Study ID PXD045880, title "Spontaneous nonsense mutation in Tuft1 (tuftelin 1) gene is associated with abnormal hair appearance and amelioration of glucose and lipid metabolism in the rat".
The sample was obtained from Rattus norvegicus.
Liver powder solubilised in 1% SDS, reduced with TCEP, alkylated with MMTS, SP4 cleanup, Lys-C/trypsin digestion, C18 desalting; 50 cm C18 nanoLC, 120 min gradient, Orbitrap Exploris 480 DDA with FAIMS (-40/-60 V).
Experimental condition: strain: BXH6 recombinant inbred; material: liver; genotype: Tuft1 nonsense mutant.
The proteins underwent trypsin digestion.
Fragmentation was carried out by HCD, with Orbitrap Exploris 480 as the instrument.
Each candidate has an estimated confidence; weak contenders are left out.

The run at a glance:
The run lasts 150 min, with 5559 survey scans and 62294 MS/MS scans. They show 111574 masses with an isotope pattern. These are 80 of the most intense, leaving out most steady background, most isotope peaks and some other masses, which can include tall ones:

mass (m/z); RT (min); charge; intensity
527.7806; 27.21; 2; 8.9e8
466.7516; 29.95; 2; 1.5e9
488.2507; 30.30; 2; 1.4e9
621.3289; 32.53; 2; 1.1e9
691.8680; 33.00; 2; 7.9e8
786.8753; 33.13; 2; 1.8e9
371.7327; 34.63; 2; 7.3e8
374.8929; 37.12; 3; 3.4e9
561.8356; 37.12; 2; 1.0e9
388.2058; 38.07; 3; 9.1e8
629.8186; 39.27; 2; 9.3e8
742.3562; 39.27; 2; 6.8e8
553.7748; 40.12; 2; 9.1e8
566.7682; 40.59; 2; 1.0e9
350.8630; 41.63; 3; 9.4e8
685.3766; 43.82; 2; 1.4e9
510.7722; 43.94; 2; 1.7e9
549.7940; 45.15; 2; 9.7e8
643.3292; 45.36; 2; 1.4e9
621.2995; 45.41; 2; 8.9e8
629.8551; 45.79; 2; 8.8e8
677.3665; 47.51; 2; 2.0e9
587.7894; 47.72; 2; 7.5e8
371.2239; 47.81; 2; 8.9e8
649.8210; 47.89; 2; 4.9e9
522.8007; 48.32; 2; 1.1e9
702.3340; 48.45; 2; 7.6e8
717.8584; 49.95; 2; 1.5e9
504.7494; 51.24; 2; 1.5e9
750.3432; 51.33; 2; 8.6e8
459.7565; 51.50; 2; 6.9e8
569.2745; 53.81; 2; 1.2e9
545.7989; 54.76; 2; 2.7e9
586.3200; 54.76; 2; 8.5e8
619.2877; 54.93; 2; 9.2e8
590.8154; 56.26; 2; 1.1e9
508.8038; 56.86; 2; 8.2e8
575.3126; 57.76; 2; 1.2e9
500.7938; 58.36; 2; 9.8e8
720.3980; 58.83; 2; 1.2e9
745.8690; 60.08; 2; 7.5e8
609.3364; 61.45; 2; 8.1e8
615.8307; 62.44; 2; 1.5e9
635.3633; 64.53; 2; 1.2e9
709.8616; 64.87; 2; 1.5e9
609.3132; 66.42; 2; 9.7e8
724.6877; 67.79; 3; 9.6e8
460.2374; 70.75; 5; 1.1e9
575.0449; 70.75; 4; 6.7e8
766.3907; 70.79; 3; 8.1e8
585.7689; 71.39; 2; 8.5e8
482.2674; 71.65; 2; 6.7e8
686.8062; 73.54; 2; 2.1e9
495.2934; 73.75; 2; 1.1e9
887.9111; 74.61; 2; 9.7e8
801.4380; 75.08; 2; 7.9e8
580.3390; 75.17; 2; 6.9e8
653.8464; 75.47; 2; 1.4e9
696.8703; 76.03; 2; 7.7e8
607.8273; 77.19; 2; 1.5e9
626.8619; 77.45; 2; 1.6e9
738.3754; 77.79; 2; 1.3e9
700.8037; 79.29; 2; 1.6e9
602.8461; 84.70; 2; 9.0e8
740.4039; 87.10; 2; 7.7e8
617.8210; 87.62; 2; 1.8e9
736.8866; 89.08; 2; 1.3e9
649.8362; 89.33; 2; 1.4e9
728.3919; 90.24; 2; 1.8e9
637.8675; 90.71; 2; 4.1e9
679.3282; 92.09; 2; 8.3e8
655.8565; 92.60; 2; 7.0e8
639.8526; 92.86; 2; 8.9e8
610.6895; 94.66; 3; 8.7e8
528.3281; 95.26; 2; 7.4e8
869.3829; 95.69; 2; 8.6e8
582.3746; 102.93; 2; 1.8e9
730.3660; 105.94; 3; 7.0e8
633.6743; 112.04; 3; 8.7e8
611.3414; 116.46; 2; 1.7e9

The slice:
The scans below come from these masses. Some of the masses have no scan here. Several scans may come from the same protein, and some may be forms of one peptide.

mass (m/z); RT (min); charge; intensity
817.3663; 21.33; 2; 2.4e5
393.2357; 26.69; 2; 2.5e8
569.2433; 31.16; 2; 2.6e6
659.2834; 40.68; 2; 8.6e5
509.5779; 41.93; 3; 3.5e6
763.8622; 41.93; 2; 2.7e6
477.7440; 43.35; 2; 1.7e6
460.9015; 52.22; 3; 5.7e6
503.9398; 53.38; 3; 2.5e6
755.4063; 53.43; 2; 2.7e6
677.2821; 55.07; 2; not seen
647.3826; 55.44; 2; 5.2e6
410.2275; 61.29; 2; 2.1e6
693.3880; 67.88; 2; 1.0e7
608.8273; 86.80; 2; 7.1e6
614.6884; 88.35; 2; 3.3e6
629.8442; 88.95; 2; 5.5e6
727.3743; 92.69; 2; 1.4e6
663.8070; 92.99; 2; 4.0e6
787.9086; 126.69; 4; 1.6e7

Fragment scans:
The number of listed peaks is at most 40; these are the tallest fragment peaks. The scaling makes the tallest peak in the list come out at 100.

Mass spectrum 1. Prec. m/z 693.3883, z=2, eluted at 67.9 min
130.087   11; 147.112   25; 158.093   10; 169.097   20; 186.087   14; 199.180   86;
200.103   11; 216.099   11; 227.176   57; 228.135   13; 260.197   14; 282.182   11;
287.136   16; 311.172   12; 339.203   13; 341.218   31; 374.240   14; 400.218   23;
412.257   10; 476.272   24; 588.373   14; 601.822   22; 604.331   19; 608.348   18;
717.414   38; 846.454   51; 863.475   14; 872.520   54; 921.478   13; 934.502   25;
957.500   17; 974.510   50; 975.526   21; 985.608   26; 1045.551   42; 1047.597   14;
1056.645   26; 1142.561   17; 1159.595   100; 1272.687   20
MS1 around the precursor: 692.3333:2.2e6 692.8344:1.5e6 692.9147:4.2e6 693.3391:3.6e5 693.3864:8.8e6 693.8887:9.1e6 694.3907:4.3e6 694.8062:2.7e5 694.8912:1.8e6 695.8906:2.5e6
Top hit: ILNAQELQSEIK - firm, 99%
Fragment ions:
147.112	y1
260.197	y2
476.272	y4
604.331	y5
717.414	y6
846.454	y7
974.510	y8
1045.551	y9
1159.595	y10
1272.687	y11
227.176	b2
341.218	b3
412.257	b4
130.087	y1-NH3
1142.561	y10-NH3
199.180	a2
158.093	int. NA-CO
186.087	int. NA
200.103	int. AQ
216.099	int. QS
228.135	int. LN
Further peaks fit a co-eluting peptide: LSQALGNITIVQK (2+, m/z 692.91): y3 374.240, b4 400.218, y5 588.373, y8 872.520, y9 985.608, y10 1056.645

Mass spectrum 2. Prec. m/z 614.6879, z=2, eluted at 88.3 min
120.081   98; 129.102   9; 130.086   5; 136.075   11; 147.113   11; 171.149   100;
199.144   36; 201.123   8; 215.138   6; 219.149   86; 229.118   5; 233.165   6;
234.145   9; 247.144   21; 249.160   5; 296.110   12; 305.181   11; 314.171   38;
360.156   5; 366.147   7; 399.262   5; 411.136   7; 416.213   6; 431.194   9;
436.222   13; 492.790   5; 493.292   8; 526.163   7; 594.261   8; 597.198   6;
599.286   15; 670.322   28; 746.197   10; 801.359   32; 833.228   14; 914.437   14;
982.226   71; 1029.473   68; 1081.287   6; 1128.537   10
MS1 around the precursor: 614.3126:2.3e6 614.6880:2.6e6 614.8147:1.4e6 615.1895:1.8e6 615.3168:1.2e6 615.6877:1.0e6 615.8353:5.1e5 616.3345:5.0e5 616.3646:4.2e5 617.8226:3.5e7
Top hit: FVC[Methylthio]SC[Methylthio]ADDC[Methylthio]K - firm, 99%
Fragment ions:
147.113	y1
296.110	y2
411.136	y3
526.163	y4
597.198	y5
746.197	y6
833.228	y7
982.226	y8
1081.287	y9
247.144	b2
129.102	y1-H2O
130.086	y1-NH3
219.149	a2
120.081	Imm-F

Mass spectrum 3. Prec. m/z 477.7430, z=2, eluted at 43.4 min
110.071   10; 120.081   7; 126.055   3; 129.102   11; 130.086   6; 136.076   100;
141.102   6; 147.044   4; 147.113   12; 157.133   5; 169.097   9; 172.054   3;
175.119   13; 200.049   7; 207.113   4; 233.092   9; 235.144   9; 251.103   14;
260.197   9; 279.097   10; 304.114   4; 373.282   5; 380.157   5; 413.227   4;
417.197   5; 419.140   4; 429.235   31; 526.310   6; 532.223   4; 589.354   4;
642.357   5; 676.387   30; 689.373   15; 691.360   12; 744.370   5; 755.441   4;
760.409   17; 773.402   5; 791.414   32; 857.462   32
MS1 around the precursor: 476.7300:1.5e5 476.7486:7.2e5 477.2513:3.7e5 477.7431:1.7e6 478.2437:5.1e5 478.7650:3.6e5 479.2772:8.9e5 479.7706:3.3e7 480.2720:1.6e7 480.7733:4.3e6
Top hit: YDSSEILK - firm, 99%
Fragment ions:
147.113	y1
260.197	y2
373.282	y3
589.354	y5
676.387	y6
791.414	y7
279.097	b2
129.102	y1-H2O
130.086	y1-NH3
773.402	y7-H2O
251.103	a2
304.114	int. SSE
417.197	int. SSEI
419.140	int. DSSE
136.076	Imm-Y

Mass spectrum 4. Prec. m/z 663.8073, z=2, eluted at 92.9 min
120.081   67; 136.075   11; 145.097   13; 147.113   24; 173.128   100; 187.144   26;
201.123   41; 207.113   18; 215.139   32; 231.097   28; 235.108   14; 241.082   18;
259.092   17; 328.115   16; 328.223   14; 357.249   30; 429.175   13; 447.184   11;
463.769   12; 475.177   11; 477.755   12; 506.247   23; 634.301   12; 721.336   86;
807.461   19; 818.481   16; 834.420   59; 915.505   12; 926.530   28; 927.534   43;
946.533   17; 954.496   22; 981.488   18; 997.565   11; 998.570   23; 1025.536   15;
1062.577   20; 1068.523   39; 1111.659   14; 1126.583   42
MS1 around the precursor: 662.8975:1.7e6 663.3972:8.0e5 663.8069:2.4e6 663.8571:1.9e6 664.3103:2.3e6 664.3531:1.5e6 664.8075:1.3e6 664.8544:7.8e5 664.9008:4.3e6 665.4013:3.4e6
Top hit: EESFLSQC[Methylthio]PIK - firm, 99%
Fragment ions:
147.113	y1
357.249	y3
506.247	y4
634.301	y5
721.336	y6
834.420	y7
981.488	y8
1068.523	y9
259.092	b2
241.082	b2-H2O
328.115	b3-H2O
475.177	b4-H2O
231.097	a2
173.128	int. LS-CO
201.123	int. LS
207.113	int. SF-CO
235.108	int. SF
120.081	Imm-F

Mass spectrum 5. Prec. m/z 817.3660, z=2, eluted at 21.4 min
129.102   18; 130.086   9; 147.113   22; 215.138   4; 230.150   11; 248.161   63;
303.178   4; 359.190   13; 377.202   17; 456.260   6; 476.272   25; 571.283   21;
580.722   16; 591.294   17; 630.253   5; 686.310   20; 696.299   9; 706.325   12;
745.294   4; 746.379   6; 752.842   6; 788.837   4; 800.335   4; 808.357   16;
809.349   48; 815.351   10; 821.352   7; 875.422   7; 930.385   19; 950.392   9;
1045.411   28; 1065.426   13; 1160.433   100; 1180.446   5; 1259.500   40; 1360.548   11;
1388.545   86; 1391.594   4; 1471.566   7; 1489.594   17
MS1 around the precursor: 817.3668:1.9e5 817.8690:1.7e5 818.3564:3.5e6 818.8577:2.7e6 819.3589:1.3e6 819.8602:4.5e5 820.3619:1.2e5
Top hit: ELEEEEEGKEEQR - good, 90%
Fragment ions:
303.178	y2
746.379	y6
875.422	y7
1391.594	y11
696.299	y11^2
752.842	y12^2
215.138	a2
808.357	precursor-H2O^2
Further peaks fit a co-eluting peptide: RVAEDDEDDDVETK (2+, m/z 818.36): y1 147.113, y2 248.161, y3 377.202, b4 456.260, y4 476.272, b5 571.283, y5 591.294, b6 686.310, y6 706.325, b7 815.351, y7 821.352, b8 930.385, y8 950.392, b9 1045.411, y9 1065.426, b10 1160.433, y10 1180.446, b11 1259.500, b12 1388.545, b13 1489.594

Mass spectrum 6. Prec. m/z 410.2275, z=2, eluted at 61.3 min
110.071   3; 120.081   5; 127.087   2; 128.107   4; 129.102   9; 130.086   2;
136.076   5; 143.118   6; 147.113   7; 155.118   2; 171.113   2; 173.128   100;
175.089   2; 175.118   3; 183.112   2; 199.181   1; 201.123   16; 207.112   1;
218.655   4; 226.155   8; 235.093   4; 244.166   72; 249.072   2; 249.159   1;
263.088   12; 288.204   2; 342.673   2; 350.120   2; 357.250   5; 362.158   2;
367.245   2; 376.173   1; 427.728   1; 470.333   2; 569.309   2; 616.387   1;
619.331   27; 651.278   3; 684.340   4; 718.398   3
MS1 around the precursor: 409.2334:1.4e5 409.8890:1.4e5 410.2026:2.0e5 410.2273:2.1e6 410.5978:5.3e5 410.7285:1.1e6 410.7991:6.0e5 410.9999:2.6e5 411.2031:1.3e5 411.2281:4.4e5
Top hit: TVC[Methylthio]LIPK - firm, 99%
Fragment ions:
147.113	y1
244.166	y2
357.250	y3
470.333	y4
619.331	y5
718.398	y6
201.123	b2
350.120	b3
129.102	y1-H2O
130.086	y1-NH3
226.155	y2-H2O
183.112	b2-H2O
173.128	a2
235.093	int. C[Methylthio]L-CO
249.072	int. VC[Methylthio]
263.088	int. C[Methylthio]L
362.158	int. VC[Methylthio]L
376.173	int. C[Methylthio]LI

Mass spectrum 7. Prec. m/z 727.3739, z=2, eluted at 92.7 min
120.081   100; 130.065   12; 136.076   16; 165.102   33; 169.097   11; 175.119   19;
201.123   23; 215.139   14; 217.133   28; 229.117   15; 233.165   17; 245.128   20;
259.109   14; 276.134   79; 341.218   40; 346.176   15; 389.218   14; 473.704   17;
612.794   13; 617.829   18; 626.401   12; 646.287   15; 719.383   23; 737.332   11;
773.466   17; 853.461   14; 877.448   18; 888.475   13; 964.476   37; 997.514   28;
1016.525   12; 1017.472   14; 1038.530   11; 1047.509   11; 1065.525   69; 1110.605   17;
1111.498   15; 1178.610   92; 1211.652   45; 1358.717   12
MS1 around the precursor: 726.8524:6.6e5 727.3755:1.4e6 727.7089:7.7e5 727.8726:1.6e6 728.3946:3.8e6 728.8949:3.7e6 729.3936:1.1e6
Top hit: FQLTSDEMTLLR - good, 90%
Fragment ions:
175.119	y1
877.448	y7
964.476	y8
1065.525	y9
1178.610	y10
276.134	b2
389.218	b3
1047.509	y9-H2O
259.109	b2-NH3
215.139	int. LT
120.081	Imm-F

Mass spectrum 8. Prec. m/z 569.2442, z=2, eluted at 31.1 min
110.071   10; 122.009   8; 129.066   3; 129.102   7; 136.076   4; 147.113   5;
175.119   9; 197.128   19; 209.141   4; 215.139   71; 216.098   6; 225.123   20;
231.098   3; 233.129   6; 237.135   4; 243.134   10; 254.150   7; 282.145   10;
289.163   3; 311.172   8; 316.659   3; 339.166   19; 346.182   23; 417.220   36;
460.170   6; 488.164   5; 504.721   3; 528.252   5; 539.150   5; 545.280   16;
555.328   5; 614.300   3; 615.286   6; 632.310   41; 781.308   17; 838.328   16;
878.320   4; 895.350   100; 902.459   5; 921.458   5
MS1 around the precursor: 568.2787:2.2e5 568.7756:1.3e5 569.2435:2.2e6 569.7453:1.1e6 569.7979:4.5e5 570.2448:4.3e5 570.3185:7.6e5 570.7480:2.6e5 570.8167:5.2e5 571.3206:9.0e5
Top hit: ELGGC[Methylthio]SQAGNR - firm, 99%
Fragment ions:
175.119	y1
289.163	y2
346.182	y3
417.220	y4
545.280	y5
632.310	y6
316.659	y6^2
781.308	y7
838.328	y8
895.350	y9
504.721	y10^2
243.134	b2
528.252	y5-NH3
614.300	y6-H2O
615.286	y6-NH3
878.320	y9-NH3
225.123	b2-H2O
282.145	b3-H2O
339.166	b4-H2O
488.164	b5-H2O
215.139	a2
129.066	int. AG
216.098	int. SQ

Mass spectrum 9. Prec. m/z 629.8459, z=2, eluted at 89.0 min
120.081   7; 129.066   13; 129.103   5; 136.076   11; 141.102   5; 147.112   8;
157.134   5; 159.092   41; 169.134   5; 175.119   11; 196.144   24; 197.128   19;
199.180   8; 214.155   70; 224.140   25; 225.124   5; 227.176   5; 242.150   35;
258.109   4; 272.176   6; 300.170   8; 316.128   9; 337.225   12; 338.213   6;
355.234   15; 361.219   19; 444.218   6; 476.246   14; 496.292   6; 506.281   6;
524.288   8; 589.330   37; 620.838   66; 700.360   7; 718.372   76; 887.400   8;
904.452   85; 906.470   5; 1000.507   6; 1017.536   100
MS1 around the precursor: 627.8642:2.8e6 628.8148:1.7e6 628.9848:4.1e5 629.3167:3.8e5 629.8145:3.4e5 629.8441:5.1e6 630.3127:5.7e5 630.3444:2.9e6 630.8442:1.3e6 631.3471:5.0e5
Top hit: QILWELDSVR - firm, 99%
Fragment ions:
175.119	y1
361.219	y3
476.246	y4
589.330	y5
718.372	y6
904.452	y7
1017.536	y8
242.150	b2
355.234	b3
700.360	y6-H2O
444.218	y7-NH3^2
1000.507	y8-NH3
224.140	b2-H2O
225.124	b2-NH3
337.225	b3-H2O
524.288	b4-NH3
214.155	a2
620.838	precursor-H2O^2
199.180	int. IL-CO
227.176	int. IL
272.176	int. LW-CO
300.170	int. LW
316.128	int. WE
159.092	Imm-W

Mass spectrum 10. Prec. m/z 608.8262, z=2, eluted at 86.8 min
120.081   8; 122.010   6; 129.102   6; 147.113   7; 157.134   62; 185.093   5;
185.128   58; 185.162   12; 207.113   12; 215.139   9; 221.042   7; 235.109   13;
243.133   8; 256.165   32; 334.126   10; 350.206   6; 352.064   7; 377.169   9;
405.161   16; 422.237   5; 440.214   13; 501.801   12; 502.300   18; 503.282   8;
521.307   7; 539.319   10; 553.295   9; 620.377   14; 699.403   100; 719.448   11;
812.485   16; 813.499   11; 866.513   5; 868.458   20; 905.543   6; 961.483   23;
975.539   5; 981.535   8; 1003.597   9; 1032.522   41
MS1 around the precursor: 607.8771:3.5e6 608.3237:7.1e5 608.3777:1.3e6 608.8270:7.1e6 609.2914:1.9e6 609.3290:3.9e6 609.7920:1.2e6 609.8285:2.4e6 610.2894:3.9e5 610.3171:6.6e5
Top hit: ALAC[Methylthio]IPVNELK - firm, 99%
Fragment ions:
147.113	y1
503.282	y4
699.403	y6
350.206	y6^2
812.485	y7
961.483	y8
1032.522	y9
185.128	b2
256.165	b3
405.161	b4
129.102	y1-H2O
157.134	a2
377.169	a4
215.139	int. EL-CO
221.042	int. AC[Methylthio]
243.133	int. EL
334.126	int. LAC[Methylthio]
440.214	int. PVNE
553.295	int. PVNEL

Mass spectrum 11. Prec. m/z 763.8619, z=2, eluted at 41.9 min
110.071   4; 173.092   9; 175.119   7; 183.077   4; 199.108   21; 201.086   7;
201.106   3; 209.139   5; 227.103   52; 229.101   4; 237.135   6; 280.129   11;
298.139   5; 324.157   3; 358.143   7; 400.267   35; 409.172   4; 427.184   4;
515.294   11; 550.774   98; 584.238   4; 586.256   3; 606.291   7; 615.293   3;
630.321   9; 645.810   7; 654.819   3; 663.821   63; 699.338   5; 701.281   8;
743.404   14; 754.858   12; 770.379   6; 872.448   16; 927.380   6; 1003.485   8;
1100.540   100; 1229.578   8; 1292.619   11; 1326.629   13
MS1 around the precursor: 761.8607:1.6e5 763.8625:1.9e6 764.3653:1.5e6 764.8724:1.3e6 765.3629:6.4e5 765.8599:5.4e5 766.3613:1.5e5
Top hit: EAPEPMELDDPKR - firm, 99%
Fragment ions:
175.119	y1
400.267	y3
515.294	y4
630.321	y5
743.404	y6
872.448	y7
1003.485	y8
1100.540	y9
550.774	y9^2
1229.578	y10
615.293	y10^2
1326.629	y11
663.821	y11^2
699.338	y12^2
201.086	b2
298.139	b3
427.184	b4
606.291	y10-H2O^2
654.819	y11-H2O^2
183.077	b2-H2O
280.129	b3-H2O
409.172	b4-H2O
173.092	a2
754.858	precursor-H2O^2
199.108	int. PE-CO
201.106	int. PM-CO
227.103	int. PE
229.101	int. PM
324.157	int. PEP
358.143	int. EPM
584.238	int. PEPME
586.256	int. PMELD
701.281	int. PMELDD

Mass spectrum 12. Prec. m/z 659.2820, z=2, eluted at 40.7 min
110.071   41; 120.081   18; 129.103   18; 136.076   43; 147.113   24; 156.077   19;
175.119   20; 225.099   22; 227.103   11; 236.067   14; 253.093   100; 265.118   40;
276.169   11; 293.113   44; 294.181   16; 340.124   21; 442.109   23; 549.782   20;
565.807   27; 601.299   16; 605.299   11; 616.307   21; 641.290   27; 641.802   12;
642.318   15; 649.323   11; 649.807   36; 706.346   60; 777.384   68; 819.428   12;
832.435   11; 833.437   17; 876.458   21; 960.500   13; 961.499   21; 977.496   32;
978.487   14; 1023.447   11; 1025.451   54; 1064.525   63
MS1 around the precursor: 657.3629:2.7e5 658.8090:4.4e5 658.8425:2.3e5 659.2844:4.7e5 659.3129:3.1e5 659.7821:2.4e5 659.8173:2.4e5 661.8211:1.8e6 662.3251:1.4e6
Top hit: YEC[Methylthio]VATNSAGTR - firm, 99%
Fragment ions:
175.119	y1
276.169	y2
605.299	y6
706.346	y7
777.384	y8
876.458	y9
1025.451	y10
293.113	b2
442.109	b3
265.118	a2
136.076	Imm-Y

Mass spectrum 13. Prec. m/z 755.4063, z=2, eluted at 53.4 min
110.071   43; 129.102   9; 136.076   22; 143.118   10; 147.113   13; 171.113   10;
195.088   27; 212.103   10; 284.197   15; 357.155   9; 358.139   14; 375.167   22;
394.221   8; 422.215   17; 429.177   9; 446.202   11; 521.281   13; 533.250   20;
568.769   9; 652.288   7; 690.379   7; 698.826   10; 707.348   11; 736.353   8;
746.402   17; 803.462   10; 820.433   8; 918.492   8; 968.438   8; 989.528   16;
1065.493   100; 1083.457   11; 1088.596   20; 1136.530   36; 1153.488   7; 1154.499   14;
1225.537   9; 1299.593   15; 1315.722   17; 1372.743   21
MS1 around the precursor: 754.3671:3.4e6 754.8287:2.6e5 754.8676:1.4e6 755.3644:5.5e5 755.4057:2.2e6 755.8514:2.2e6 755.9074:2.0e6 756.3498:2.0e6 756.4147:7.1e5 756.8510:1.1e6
Top hit: HGGGIVADLSQQSLK - firm, 99%
Fragment ions:
147.113	y1
690.379	y6
803.462	y7
918.492	y8
989.528	y9
1088.596	y10
1315.722	y13
1372.743	y14
195.088	b2
422.215	b5
521.281	b6
707.348	b8
820.433	b9
129.102	y1-H2O
394.221	a5
746.402	precursor-H2O^2
284.197	int. IVA
110.071	Imm-H

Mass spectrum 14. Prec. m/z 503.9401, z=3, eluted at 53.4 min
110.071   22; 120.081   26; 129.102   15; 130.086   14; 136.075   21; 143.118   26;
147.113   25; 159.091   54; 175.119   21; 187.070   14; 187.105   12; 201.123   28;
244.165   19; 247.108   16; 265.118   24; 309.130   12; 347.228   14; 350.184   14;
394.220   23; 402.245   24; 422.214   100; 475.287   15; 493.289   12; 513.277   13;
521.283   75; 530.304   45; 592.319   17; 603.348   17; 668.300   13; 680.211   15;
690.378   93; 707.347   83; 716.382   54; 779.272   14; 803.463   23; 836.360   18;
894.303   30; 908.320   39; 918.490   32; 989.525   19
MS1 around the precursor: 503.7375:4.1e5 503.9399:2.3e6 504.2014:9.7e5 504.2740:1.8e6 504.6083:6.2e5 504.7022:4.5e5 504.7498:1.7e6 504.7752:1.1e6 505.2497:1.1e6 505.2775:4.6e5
Same neutral mass as scan 13, at another charge and at about the same time. Recurring here: that scan's b5, b6, b8, y1, y6, y7, y8 and y9.
Top hit: HGGGIVADLSQQSLK - firm, 99%
Fragment ions:
147.113	y1
347.228	y3
475.287	y4
603.348	y5
690.378	y6
803.463	y7
918.490	y8
989.525	y9
309.130	b4
422.214	b5
521.283	b6
592.319	b7
707.347	b8
129.102	y1-H2O
130.086	y1-NH3
394.220	a5
493.289	a6
187.070	int. AD
201.123	int. LS
110.071	Imm-H

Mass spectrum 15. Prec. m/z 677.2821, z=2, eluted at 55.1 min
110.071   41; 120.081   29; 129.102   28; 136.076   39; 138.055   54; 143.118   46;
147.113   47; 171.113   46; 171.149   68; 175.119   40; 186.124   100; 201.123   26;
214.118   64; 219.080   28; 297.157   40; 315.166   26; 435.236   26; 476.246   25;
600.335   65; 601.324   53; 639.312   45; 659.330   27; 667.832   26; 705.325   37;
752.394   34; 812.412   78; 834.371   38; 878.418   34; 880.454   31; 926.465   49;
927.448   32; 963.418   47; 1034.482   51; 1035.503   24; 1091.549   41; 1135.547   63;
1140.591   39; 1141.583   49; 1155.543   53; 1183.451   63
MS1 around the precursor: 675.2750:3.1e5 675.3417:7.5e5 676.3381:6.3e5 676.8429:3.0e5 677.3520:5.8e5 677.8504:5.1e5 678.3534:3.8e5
Top hit: VAC[Methylthio]AEEWQESR - firm, 99%
Fragment ions:
175.119	y1
705.325	y5
834.371	y6
963.418	y7
1183.451	y9
171.113	b2
143.118	a2

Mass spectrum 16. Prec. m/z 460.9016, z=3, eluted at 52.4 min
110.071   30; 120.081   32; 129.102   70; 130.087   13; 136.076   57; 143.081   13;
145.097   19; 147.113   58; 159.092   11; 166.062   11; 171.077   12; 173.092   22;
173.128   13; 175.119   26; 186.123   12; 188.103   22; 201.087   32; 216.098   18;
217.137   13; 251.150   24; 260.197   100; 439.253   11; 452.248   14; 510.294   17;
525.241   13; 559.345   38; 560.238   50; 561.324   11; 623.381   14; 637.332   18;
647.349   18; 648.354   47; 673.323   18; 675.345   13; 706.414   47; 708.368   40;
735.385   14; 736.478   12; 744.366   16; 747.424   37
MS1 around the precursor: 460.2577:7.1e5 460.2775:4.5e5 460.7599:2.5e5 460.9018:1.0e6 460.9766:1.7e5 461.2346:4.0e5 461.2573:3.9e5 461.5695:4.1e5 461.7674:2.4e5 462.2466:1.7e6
Top hit: LHASVEALVC[Methylthio]HR - good, 90%
Fragment ions:
175.119	y1
560.238	y4
673.323	y5
744.366	y6
251.150	b2
637.332	b6
708.368	b7
110.071	Imm-H

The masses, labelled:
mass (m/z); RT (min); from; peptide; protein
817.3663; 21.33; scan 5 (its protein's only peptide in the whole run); ELEEEEEGKEEQR; Pdcl3 (rests on one peptide)
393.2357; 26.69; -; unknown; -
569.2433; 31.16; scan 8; ELGGC[Methylthio]SQAGNR; Agfg2
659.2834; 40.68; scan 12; YEC[Methylthio]VATNSAGTR; Ptprd
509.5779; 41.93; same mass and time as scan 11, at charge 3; EAPEPMELDDPKR; Stat1
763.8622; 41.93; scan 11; EAPEPMELDDPKR; Stat1
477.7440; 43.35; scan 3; YDSSEILK; Enpp1
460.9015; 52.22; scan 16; LHASVEALVC[Methylthio]HR; Snx2
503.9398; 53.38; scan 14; HGGGIVADLSQQSLK; Ppp1r7
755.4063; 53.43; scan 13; HGGGIVADLSQQSLK; Ppp1r7
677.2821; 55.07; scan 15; VAC[Methylthio]AEEWQESR; Tiprl
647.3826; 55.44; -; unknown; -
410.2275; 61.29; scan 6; TVC[Methylthio]LIPK; Gldc
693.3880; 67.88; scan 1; ILNAQELQSEIK; Tdo2
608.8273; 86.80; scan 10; ALAC[Methylthio]IPVNELK; Ngly1
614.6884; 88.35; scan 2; FVC[Methylthio]SC[Methylthio]ADDC[Methylthio]K; Enpp1
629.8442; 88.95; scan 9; QILWELDSVR; Tdo2
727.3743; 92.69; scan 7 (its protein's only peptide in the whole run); FQLTSDEMTLLR; Cog6 (rests on one peptide)
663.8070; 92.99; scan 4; EESFLSQC[Methylthio]PIK; Enpp1
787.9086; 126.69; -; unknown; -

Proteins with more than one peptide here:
- Scans 1 and 9: 2 peptides of Tryptophan 2,3-dioxygenase (Tdo2, P21643). These scans cover residues 51-62 and 85-94 of its 406 residues.
- Scans 2, 3 and 4: 3 peptides of Ectonucleotide pyrophosphatase/phosphodiesterase family member 1 (Enpp1, Q924C3). These scans cover residues 144-153, 589-599 and 788-795 of its 906 residues.